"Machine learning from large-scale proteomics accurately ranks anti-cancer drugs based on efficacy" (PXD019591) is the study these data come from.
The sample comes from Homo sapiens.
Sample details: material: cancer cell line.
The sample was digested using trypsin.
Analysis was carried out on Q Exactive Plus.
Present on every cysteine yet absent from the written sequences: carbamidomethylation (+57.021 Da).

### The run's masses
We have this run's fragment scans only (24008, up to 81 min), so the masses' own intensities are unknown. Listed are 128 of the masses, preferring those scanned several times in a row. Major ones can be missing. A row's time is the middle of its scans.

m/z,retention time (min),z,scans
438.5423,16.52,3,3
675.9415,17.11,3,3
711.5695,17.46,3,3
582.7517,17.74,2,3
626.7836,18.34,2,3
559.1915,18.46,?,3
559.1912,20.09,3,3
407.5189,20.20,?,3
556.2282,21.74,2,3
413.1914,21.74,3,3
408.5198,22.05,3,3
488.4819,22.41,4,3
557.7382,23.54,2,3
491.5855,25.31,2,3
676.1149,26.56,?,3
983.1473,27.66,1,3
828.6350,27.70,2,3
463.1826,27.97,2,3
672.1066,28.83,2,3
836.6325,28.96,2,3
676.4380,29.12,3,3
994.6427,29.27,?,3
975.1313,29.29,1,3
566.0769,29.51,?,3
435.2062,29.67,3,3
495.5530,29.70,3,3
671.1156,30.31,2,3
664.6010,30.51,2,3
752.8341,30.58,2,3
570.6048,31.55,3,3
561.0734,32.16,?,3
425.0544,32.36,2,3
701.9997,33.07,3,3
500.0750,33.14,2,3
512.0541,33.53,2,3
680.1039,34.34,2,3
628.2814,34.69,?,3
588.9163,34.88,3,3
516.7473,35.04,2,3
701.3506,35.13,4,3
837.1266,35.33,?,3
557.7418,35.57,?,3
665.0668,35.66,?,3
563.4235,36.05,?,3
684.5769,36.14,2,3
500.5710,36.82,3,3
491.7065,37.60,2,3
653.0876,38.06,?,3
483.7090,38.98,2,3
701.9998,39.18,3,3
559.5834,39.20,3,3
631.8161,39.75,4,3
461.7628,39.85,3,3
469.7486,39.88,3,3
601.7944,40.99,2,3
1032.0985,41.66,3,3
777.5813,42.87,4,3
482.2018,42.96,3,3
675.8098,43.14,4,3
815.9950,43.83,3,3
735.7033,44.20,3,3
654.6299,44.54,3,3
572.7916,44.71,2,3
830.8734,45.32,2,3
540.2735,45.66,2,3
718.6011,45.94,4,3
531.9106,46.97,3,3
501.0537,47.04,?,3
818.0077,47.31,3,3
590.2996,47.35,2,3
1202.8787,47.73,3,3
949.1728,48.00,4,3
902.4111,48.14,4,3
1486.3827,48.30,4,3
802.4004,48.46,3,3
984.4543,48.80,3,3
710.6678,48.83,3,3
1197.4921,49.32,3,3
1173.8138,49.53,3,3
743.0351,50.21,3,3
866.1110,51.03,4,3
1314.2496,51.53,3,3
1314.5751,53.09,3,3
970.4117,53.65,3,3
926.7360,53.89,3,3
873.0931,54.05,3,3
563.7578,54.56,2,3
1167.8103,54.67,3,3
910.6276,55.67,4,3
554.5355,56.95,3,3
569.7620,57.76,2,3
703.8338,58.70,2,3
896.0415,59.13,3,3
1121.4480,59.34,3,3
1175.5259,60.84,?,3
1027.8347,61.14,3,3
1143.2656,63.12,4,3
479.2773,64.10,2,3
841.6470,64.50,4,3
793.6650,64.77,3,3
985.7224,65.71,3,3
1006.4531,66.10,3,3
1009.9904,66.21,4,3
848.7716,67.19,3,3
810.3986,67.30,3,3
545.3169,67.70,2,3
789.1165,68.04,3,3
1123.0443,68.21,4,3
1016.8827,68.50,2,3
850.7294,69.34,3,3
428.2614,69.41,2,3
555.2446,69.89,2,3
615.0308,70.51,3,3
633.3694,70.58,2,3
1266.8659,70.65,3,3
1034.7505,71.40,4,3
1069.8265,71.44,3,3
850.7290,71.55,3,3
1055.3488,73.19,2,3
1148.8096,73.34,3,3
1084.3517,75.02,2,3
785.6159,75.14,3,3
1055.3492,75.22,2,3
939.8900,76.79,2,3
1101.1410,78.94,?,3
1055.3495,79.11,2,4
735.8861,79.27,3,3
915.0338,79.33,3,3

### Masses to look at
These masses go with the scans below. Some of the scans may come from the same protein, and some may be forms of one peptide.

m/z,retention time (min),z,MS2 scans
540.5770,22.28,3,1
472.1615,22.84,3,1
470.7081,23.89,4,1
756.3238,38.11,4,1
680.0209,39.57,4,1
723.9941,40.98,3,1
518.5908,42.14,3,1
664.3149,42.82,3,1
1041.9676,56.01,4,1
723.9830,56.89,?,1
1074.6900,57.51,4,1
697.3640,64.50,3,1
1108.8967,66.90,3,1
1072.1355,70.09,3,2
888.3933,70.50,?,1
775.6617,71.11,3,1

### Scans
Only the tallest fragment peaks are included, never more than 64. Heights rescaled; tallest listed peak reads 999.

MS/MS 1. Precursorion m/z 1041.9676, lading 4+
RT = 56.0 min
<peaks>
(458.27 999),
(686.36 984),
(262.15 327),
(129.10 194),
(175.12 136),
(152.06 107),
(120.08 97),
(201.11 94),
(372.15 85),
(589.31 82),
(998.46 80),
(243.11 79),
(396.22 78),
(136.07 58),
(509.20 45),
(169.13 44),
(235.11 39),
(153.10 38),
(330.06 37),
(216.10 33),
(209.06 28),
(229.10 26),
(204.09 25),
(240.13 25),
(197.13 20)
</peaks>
Interpretation: QNEPGLQTEDVQKPPLQM[Oxidation]DNSVFLDDDS[Phospho]NQPMPVSR
Estimated confidence: 0.25
Alternative assignments: QNEPGLQTEDVQKPPLQM[Oxidation]DNS[Phospho]VFLDDDSNQPMPVSR 0.20; QNEPGLQT[Phospho]EDVQKPPLQM[Oxidation]DNSVFLDDDSNQPMPVSR 0.10
Interpreted peaks for the first candidate:
120.08,imm(F)
169.13,internal-PV-CO
175.12,y1+
197.13,internal-PV
201.11,internal-PM-CO
229.10,internal-PM
243.11,b2+
262.15,y2+
372.15,b3+
396.22,internal-PGLQ
458.27,y4+
509.20,b5-NH3+
589.31,y5+
686.36,y6+

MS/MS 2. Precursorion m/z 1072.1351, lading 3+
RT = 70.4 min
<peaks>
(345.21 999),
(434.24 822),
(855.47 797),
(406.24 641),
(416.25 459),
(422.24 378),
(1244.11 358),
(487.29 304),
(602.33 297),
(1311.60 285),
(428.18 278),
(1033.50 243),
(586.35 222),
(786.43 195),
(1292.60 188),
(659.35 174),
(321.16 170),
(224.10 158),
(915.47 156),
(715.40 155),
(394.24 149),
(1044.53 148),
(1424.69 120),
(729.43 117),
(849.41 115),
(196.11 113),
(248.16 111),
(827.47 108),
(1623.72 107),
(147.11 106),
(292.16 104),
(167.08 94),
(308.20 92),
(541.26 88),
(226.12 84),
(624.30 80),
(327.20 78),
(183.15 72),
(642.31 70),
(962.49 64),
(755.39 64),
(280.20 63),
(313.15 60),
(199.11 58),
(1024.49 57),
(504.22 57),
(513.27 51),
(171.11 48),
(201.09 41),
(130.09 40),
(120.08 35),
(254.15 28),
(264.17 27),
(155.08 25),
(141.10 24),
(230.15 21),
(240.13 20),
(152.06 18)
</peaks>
Interpretation: GS[Phospho]PPLPAGPVPSQDITLS[Phospho]S[Phospho]EEEAEVAAPTK
Estimated confidence: 0.40
Alternative assignments: GS[Phospho]PPLPAGPVPSQDIT[Phospho]LSS[Phospho]EEEAEVAAPTK 0.20; GS[Phospho]PPLPAGPVPSQDIT[Phospho]LS[Phospho]SEEEAEVAAPTK 0.20; GS[Phospho]PPLPAGPVPS[Phospho]QDITLS[Phospho]SEEEAEVAAPTK 0.10
Interpreted peaks for the first candidate:
130.09,y1-NH3+
147.11,y1+
155.08,internal-GP
171.11,internal-VA
199.11,internal-PT
201.09,internal-EA
224.10,b3-H3PO4+
226.12,internal-PAG
230.15,y2-H2O+
240.13,internal-AAP
248.16,y2+
254.15,internal-GPV
308.20,internal-PPL
313.15,internal-PSQ
321.16,b4-H3PO4+
327.20,y3-H2O+
345.21,y3+
416.25,y4+
422.24,internal-PAGPV
428.18,internal-PSQD
434.24,b5-H3PO4+
487.29,y5+
541.26,internal-PSQDI
586.35,y6+
602.33,b7-H3PO4+
624.30,internal-PVPSQD
642.31,internal-PSQDIT
659.35,b8-H3PO4+
715.40,y7+
786.43,y8+
855.47,b10-H3PO4+
915.47,y9+
1044.53,y10+
1623.72,y15-H3PO4+

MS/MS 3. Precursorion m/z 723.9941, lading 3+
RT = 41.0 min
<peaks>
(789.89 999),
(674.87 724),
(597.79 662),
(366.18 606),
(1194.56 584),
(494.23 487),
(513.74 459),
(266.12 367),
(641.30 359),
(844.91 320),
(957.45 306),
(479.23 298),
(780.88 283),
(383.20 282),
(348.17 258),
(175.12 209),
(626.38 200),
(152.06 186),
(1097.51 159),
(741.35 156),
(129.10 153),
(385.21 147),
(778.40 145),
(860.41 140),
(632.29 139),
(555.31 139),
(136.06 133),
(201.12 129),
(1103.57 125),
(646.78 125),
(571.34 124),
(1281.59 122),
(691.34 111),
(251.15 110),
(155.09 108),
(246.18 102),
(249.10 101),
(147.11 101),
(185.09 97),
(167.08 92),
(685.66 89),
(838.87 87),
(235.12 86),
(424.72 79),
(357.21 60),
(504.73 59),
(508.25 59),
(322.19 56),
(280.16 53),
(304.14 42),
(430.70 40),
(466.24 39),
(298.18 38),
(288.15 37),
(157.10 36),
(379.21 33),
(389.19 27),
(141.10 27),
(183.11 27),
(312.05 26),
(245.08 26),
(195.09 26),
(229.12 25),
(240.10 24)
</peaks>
Interpretation: DLHQPSLSPAS[Phospho]PHSQGFER
Estimated confidence: 0.99
Interpreted peaks:
157.10,internal-PS-CO
167.08,internal-PS-H2O
175.12,y1+
185.09,internal-PS
201.12,a2+
229.12,b2+
235.12,internal-PH
251.15,internal-LH
266.12,internal-HQ
280.16,internal-PSL-H2O
288.15,internal-SLS
298.18,internal-PSL
348.17,b3-H2O+
366.18,b3+
379.21,internal-LHQ
385.21,internal-PSLS
430.70,y7++
466.24,a4+
479.23,y8++
494.23,b4+
508.25,y4+
513.74,y9-H3PO4++
597.79,y11-H3PO4++
641.30,y12-H3PO4++
646.78,y11++
691.34,prec-H3PO4+++
741.35,y14-H3PO4++
789.89,y15-H3PO4++
838.87,y15++
860.41,y7+
957.45,y8+
1097.51,y10-H3PO4+
1194.56,y11-H3PO4+
1281.59,y12-H3PO4+

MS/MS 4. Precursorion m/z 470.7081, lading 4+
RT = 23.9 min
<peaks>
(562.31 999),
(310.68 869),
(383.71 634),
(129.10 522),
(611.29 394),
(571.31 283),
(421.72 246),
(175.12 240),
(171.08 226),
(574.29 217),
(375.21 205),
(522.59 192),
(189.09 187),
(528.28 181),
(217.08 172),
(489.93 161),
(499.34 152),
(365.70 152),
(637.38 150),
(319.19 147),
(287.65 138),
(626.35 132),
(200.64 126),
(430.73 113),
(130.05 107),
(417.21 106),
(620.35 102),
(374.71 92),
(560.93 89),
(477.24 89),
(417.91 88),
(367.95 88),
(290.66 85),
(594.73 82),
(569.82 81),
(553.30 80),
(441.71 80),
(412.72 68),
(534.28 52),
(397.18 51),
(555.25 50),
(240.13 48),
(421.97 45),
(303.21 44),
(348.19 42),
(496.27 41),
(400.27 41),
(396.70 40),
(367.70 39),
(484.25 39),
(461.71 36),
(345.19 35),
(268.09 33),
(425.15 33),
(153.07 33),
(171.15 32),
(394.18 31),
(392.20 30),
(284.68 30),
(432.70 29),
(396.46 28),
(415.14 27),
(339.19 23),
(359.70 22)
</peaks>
Interpretation: TDSEKPFRGS[Phospho]QS[Phospho]PKR
Estimated confidence: 0.45
Alternative assignments: TDS[Phospho]EKPFRGSQS[Phospho]PKR 0.30; TDS[Phospho]EKPFRGS[Phospho]QSPKR 0.05
Interpreted peaks for the first candidate:
175.12,y1+
189.09,a2+
200.64,y3++
217.08,b2+
303.21,y2+
394.18,b7-H2O++
400.27,y3+
415.14,b4-H2O+
555.25,y13+++
611.29,y10-H3PO4++

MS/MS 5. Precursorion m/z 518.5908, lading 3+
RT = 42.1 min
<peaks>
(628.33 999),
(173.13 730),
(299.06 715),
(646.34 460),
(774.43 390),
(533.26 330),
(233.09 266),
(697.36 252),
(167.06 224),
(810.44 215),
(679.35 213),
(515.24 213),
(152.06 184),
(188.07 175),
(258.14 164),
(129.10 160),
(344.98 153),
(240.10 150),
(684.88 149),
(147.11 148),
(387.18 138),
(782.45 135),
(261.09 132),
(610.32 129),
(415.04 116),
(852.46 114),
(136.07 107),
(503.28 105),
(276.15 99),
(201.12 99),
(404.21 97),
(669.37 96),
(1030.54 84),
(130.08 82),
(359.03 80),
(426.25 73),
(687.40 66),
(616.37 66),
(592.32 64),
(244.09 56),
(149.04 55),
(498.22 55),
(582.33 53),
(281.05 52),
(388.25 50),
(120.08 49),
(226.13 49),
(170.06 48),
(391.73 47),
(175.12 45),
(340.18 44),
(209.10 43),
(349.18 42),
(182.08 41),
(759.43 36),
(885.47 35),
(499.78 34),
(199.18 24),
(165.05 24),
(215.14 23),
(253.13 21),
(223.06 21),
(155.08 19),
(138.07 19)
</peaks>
Interpretation: SLS[Phospho]RPSSLIEQEK
Estimated confidence: 0.90
Alternative assignments: SLSRPS[Phospho]SLIEQEK 0.05
Interpreted peaks for the first candidate:
129.10,y1-H2O+
130.08,y1-NH3+
147.11,y1+
173.13,a2+
201.12,b2+
276.15,y2+
349.18,b7-H3PO4++
387.18,y3-NH3+
404.21,y3+
426.25,b4-H3PO4+
515.24,y4-H2O+
533.26,y4+
610.32,b6-H3PO4+
628.33,y5-H2O+
646.34,y5+
684.88,y12-H3PO4++
697.36,b7-H3PO4+
759.43,y6+
810.44,b8-H3PO4+
1030.54,y9+

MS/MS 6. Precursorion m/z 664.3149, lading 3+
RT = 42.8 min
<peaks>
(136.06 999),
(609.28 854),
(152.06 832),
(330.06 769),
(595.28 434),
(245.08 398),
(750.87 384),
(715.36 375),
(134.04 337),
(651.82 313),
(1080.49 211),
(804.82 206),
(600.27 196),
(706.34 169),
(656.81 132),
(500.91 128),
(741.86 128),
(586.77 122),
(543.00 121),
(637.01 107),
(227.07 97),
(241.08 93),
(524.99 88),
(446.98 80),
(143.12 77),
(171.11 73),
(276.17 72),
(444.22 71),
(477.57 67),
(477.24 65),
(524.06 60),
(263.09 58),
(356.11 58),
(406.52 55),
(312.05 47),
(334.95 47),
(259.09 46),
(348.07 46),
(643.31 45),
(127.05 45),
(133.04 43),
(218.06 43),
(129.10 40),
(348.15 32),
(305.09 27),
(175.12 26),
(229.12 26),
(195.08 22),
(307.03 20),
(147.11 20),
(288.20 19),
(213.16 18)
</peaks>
Interpretation: CGSGPVHISGQHLVAVEED
Estimated confidence: 0.99
Interpreted peaks:
133.04,a1+
134.04,y1+
218.06,b2+
245.08,y2-H2O+
263.09,y2+
305.09,b3+
348.15,b7++
600.27,b12-H2O++
609.28,b12++
656.81,b13-H2O++
706.34,b14-H2O++
715.36,b14++
741.86,b15-H2O++
750.87,b15++
1080.49,b11+

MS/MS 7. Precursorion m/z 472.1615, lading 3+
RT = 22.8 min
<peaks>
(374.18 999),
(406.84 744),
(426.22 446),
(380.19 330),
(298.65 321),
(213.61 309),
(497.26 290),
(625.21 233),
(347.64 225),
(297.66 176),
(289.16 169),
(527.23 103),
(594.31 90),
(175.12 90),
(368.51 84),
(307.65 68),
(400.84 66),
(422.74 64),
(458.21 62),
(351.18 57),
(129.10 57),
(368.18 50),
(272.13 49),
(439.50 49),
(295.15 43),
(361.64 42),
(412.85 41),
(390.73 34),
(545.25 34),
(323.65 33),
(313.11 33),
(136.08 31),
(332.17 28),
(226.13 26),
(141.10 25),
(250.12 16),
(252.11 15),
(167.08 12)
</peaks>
Interpretation: S[Phospho]RSY[Phospho]S[Phospho]PAHNR
Estimated confidence: 0.45
Alternative assignments: S[Phospho]RS[Phospho]YS[Phospho]PAHNR 0.30; SRS[Phospho]Y[Phospho]S[Phospho]PAHNR 0.15; S[Phospho]RS[Phospho]Y[Phospho]SPAHNR 0.05
Interpreted peaks for the first candidate:
136.08,imm(Y)
175.12,y1+
213.61,y3++
226.13,b2-H3PO4+
272.13,y2-NH3+
289.16,y2+
297.66,y5++
332.17,y6-H3PO4++
426.22,y3+
439.50,prec-H3PO4+++
497.26,y4+
594.31,y5+

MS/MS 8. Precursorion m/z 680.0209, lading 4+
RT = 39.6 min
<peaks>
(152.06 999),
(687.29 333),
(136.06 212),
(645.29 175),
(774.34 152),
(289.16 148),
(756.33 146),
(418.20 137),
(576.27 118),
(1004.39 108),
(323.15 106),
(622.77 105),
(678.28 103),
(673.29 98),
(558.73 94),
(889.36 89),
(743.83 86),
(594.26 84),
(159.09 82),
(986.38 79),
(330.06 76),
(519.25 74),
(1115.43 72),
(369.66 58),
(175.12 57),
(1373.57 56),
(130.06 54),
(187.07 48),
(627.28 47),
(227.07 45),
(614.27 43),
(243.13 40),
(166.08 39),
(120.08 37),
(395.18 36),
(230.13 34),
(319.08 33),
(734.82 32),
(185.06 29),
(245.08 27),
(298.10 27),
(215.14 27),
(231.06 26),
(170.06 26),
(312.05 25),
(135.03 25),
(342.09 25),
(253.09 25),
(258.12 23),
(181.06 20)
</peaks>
Interpretation: WAHDKFSGEEGEIEDDES[Phospho]GTENR
Estimated confidence: 0.99
Interpreted peaks:
120.08,imm(F)
159.09,imm(W)
175.12,y1+
187.07,internal-GE
215.14,internal-EI-CO
227.07,internal-ED-H2O
230.13,a2+
231.06,internal-DD
243.13,internal-EI
245.08,internal-ED
253.09,internal-HD
258.12,b2+
289.16,y2+
323.15,y6-H3PO4++
395.18,b3+
418.20,y3+
519.25,y4+
576.27,y5+
594.26,b10++
622.77,b11++
645.29,y6-H3PO4+
678.28,b12-H2O++
687.29,b12++
734.82,b13-H2O++
743.83,b13++
774.34,y7-H3PO4+
889.36,y8-H3PO4+
1004.39,y9-H3PO4+
1373.57,b12+

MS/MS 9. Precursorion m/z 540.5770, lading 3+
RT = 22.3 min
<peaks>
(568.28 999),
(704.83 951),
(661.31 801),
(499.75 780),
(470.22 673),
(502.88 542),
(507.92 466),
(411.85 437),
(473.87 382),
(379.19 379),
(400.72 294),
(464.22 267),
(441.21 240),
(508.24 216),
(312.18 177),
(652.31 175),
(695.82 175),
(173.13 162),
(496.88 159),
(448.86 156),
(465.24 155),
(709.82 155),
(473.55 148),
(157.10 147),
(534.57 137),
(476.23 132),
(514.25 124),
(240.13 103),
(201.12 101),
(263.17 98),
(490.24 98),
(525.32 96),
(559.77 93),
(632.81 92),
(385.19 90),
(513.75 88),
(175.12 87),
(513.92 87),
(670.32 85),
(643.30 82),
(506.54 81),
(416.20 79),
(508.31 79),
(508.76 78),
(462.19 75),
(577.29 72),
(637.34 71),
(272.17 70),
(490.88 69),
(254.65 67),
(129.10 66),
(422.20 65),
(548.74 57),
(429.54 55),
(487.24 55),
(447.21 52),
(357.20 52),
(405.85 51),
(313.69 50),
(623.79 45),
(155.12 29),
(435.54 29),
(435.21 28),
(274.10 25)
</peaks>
Interpretation: LSGEHS[Phospho]ESSTPRPR
Estimated confidence: 0.98
Interpreted peaks:
173.13,a2+
175.12,y1+
201.12,b2+
240.13,b3-H2O+
254.65,y4-NH3++
263.17,y4++
272.17,y2+
274.10,internal-SGE
313.69,y5++
357.20,y6++
400.72,y7++
465.24,y8++
473.87,y12+++
499.75,y9-H3PO4++
502.88,y13+++
507.92,prec-H3PO4+++
525.32,y4+
534.57,prec-H2O+++
548.74,y9++
568.28,y10-H3PO4++
632.81,y11-H3PO4++
661.31,y12-H3PO4++
704.83,y13-H3PO4++

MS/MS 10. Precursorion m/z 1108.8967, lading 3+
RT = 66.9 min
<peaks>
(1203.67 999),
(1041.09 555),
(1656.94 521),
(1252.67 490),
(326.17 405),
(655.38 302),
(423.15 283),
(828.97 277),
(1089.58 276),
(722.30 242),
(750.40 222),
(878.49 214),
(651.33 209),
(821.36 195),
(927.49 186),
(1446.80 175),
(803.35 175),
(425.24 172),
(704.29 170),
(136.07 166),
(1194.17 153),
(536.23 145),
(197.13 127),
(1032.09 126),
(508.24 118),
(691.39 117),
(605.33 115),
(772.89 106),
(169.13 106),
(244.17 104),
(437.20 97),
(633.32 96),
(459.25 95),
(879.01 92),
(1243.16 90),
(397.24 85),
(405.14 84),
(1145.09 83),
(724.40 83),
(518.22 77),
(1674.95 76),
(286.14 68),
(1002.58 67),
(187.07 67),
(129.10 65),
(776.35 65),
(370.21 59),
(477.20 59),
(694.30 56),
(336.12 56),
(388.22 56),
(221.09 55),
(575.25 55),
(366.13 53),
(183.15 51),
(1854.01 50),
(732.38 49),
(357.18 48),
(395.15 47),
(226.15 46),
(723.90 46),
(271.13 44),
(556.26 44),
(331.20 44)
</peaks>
Interpretation: SDYGIGEVPVEPLDVPLPSTIRPAS[Phospho]PVAGSPK
Estimated confidence: 0.85
Interpreted peaks:
129.10,y1-H2O+
136.07,imm(Y)
169.13,internal-VP-CO
187.07,internal-GE
197.13,internal-VP
221.09,internal-YG
226.15,y2-H2O+
244.17,y2+
286.14,internal-GEV
326.17,internal-EVP
331.20,y3+
336.12,internal-DYG
357.18,internal-GIGE
366.13,b3+
370.21,y4-H2O+
388.22,y4+
395.15,a4+
405.14,b4-H2O+
423.15,b4+
425.24,internal-EVPV
459.25,y5+
508.24,a5+
518.22,b5-H2O+
536.23,b5+
575.25,b6-H2O+
651.33,internal-PVEPLD
655.38,y7+
694.30,a7+
704.29,b7-H2O+
722.30,b7+
723.90,y15-H3PO4++
724.40,y8-H3PO4+
772.89,y15++
803.35,b8-H2O+
821.36,b8+
828.97,y17-H3PO4++
927.49,y18++
1041.09,y21-H3PO4++
1203.67,y24-H3PO4++
1243.16,b24-H2O++
1252.67,y24++
1446.80,y15-H3PO4+
1656.94,y17-H3PO4+

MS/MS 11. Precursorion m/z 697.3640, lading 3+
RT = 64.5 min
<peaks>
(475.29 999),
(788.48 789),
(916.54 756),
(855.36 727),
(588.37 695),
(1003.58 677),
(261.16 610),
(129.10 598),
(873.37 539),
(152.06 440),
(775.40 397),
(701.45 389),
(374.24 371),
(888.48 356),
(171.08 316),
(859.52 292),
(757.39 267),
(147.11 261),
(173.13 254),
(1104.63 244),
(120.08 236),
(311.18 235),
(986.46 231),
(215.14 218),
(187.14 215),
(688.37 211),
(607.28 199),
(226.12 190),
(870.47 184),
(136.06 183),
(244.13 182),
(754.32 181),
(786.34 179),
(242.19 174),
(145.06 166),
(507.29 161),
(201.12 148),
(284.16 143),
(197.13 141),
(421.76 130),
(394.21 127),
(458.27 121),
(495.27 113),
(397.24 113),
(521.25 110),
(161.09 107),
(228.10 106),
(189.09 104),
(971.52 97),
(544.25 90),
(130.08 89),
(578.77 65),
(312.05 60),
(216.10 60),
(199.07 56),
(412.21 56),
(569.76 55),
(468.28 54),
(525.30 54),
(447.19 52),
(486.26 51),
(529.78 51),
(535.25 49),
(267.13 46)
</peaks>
Interpretation: KLS[Phospho]FTESLTSGASLLTLNK
Estimated confidence: 0.80
Alternative assignments: KLSFT[Phospho]ESLTSGASLLTLNK 0.20
Interpreted peaks for the first candidate:
120.08,imm(F)
129.10,y1-H2O+
145.06,internal-SG
147.11,y1+
161.09,internal-TS-CO
171.08,internal-TS-H2O
173.13,internal-SL-CO
187.14,internal-LT-CO
189.09,internal-TS
197.13,internal-LT-H2O
201.12,internal-SL
215.14,internal-LT
216.10,internal-SGA
242.19,b2+
244.13,y2-NH3+
261.16,y2+
374.24,y3+
421.76,y8-NH3++
458.27,y4-NH3+
475.29,y4+
495.27,b9-H3PO4++
535.25,b9-H2O++
544.25,b9++
578.77,b10-H2O++
588.37,y5+
607.28,b11-H2O++
688.37,b6-H3PO4+
701.45,y6+
775.40,b7-H3PO4+
786.34,b6+
788.48,y7+
855.36,b7-H2O+
859.52,y8+
873.37,b7+
888.48,b8-H3PO4+
916.54,y9+
986.46,b8+
1003.58,y10+
1104.63,y11+

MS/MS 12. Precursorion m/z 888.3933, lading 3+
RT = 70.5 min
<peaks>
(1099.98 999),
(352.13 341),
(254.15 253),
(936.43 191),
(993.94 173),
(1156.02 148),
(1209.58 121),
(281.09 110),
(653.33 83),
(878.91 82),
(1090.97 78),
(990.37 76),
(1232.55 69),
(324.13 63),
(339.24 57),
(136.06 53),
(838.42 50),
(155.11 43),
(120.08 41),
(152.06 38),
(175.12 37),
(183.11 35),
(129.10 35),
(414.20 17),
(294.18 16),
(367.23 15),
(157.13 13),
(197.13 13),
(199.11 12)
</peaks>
Interpretation: S[Phospho]LAIPDDDRFEDLEEANPFSFR
Estimated confidence: 0.90
Interpreted peaks:
120.08,imm(F)
175.12,y1+
183.11,b2-H3PO4+
254.15,b3-H3PO4+
281.09,b2+
324.13,a3+
352.13,b3+
367.23,b4-H3PO4+
653.33,y5+
838.42,y7+
878.91,y14++
936.43,y15++
993.94,y16++
1090.97,y18-H2O++
1099.98,y18++
1209.58,y10+

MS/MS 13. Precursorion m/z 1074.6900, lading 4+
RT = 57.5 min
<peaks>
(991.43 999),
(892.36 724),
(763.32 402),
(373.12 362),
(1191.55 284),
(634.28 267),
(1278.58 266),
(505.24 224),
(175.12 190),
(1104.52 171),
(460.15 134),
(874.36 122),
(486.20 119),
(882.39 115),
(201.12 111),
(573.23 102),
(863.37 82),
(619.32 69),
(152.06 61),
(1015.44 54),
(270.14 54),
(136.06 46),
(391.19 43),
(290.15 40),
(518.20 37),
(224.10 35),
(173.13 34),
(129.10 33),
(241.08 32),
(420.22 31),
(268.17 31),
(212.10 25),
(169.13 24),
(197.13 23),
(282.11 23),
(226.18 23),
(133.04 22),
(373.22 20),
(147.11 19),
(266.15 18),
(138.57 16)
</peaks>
Interpretation: LSSSEETESTQCCPGS[Phospho]PVAQTESPCDLSSIVEEENTDR
Estimated confidence: 0.35
Alternative assignments: LSSSEETESTQCCPGSPVAQTES[Phospho]PCDLSSIVEEENTDR 0.25; LSSSEETES[Phospho]TQCCPGSPVAQTESPCDLSSIVEEENTDR 0.10; LSSSEETEST[Phospho]QCCPGSPVAQTESPCDLSSIVEEENTDR 0.05
Interpreted peaks for the first candidate:
133.04,imm(C(cam))
169.13,internal-PV-CO
173.13,a2+
175.12,y1+
197.13,internal-PV
201.12,b2+
268.17,internal-PVA
270.14,b3-H2O+
290.15,y2+
373.12,internal-PCD
391.19,y3+
460.15,internal-SPCD
486.20,internal-PCDL
505.24,y4+
518.20,internal-PGS[Phospho]PV
573.23,internal-PCDLS
634.28,y5+
763.32,y6+
874.36,y7-H2O+
882.39,y15++
892.36,y7+
991.43,y8+
1104.52,y9+
1191.55,y10+
1278.58,y11+

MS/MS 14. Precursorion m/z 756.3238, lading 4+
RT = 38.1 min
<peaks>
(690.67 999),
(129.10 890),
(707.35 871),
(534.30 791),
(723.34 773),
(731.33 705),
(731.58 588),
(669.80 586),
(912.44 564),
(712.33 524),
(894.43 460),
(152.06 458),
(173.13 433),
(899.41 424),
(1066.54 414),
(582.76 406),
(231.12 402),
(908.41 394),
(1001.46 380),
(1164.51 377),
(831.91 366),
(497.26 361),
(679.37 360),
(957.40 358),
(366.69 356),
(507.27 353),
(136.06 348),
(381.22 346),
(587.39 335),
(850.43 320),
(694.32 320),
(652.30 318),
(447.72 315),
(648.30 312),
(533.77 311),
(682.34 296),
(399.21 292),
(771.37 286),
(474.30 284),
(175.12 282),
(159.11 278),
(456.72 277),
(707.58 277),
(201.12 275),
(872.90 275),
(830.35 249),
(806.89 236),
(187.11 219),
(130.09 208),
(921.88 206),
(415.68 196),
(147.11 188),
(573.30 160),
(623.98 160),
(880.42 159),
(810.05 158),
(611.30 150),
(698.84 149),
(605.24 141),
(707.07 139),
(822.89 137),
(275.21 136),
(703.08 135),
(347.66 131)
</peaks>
Interpretation: KHTEDTISVASSLHSS[Phospho]PPAS[Phospho]PQGS[Phospho]PHK
Estimated confidence: 0.30
Alternative assignments: KHTEDTISVASS[Phospho]LHSSPPAS[Phospho]PQGS[Phospho]PHK 0.25; KHTEDTISVAS[Phospho]SLHSSPPAS[Phospho]PQGS[Phospho]PHK 0.25; KHTEDTISVASSLHS[Phospho]SPPAS[Phospho]PQGS[Phospho]PHK 0.05
Interpreted peaks for the first candidate:
129.10,y1-H2O+
130.09,y1-NH3+
347.66,b6-H2O++
366.69,y7-H3PO4++
381.22,y3+
415.68,y7++
447.72,b8-H2O++
456.72,b8++
497.26,b9-H2O++
507.27,y5-H3PO4+
582.76,y11-H3PO4++
605.24,y5+
652.30,b18+++
694.32,b6-H2O+
712.33,b6+
830.35,y7+
831.91,b16-H3PO4++
880.42,b17-H3PO4++
894.43,b8-H2O+
912.44,b8+
921.88,y17-H3PO4++
957.40,y18-H3PO4++
1164.51,y11-H3PO4+

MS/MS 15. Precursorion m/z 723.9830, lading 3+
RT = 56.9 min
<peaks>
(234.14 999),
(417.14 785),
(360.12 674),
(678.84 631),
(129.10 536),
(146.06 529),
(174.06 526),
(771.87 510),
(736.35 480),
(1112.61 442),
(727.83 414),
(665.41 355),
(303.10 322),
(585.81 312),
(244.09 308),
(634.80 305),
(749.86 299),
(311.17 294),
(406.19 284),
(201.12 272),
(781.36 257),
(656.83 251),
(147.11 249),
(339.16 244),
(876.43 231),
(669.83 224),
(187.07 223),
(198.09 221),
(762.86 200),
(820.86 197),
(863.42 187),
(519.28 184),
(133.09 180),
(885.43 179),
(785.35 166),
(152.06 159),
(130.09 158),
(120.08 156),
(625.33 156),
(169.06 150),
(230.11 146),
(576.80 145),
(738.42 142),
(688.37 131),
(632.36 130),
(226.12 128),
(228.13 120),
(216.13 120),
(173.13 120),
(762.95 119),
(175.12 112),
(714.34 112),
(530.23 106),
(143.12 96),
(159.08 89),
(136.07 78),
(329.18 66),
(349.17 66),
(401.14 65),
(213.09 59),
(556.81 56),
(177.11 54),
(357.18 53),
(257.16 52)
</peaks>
Interpretation: [Acetyl]-MEGGLADGEPDRTS[Phospho]LLGDSK
Estimated confidence: 0.65
Alternative assignments: [Acetyl]-MEGGLADGEPDRT[Phospho]SLLGDSK 0.30
Interpreted peaks for the first candidate:
129.10,y1-H2O+
130.09,y1-NH3+
146.06,a1+
147.11,y1+
169.06,internal-EG-H2O
174.06,b1+
187.07,internal-EG
213.09,internal-PD
216.13,y2-H2O+
228.13,internal-GGL
234.14,y2+
244.09,internal-EGG
303.10,b2+
349.17,y3+
357.18,internal-EGGL
360.12,b3+
406.19,y4+
417.14,b4+
519.28,y5+
530.23,b5+
585.81,y11-H3PO4++
632.36,y6+
634.80,y11++
678.84,y13-H3PO4++
727.83,y13++
736.35,y14-H3PO4++
771.87,y15-H3PO4++
785.35,y14++
820.86,y15++
885.43,y18-H3PO4++

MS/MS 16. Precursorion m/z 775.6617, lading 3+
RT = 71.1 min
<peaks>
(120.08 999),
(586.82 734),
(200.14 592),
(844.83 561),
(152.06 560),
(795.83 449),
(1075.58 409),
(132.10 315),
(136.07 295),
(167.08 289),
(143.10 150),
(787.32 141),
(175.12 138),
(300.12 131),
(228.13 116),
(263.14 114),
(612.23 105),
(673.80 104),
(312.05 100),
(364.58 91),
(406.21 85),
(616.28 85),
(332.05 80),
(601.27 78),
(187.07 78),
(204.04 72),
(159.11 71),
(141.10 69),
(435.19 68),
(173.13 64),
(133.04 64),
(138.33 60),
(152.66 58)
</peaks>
Interpretation: no reliable match

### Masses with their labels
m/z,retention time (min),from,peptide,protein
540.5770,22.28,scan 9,LSGEHS[Phospho]ESSTPRPR,POGZ
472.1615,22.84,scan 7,S[Phospho]RSY[Phospho]S[Phospho]PAHNR (site uncertain),THRAP3
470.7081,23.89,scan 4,TDSEKPFRGS[Phospho]QS[Phospho]PKR (site uncertain),THRAP3
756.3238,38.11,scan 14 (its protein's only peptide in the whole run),KHTEDTISVASSLHSS[Phospho]PPAS[Phospho]PQGS[Phospho]PHK (site uncertain),RAPGEF6 (rests on one peptide)
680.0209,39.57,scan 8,WAHDKFSGEEGEIEDDES[Phospho]GTENR,THRAP3
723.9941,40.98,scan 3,DLHQPSLSPAS[Phospho]PHSQGFER,OSBPL8
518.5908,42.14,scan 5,SLS[Phospho]RPSSLIEQEK (site uncertain),AKAP13
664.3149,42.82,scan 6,CGSGPVHISGQHLVAVEED,NPM1
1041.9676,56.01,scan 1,QNEPGLQTEDVQKPPLQM[Oxidation]DNSVFLDDDS[Phospho]NQPMPVSR (only a guess),"C1orf174, if the peptide is right"
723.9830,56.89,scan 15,[Acetyl]-MEGGLADGEPDRTS[Phospho]LLGDSK (site uncertain),OSBPL8
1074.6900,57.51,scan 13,LSSSEETESTQCCPGS[Phospho]PVAQTESPCDLSSIVEEENTDR (only a guess),"AKAP13, if the peptide is right"
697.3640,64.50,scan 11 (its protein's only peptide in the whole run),KLS[Phospho]FTESLTSGASLLTLNK (site uncertain),NFKB1 (rests on one peptide)
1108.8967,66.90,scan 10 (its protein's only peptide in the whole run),SDYGIGEVPVEPLDVPLPSTIRPAS[Phospho]PVAGSPK,COASY (rests on one peptide)
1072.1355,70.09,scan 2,GS[Phospho]PPLPAGPVPSQDITLS[Phospho]S[Phospho]EEEAEVAAPTK (site uncertain),RABL6
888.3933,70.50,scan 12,S[Phospho]LAIPDDDRFEDLEEANPFSFR,ENTR1
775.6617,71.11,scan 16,unassigned,-

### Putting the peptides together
- Scans 3 and 15: 2 peptides of Oxysterol-binding protein-related protein 8 (OSBPL8, Q9BZF1). These scans cover residues 1-20 and 58-76 of its 889 residues.
- Scans 4, 7 and 8: 3 peptides of Thyroid hormone receptor-associated protein 3 (THRAP3, Q9Y2W1). These scans cover residues 51-60, 397-411 and 922-944 of its 955 residues.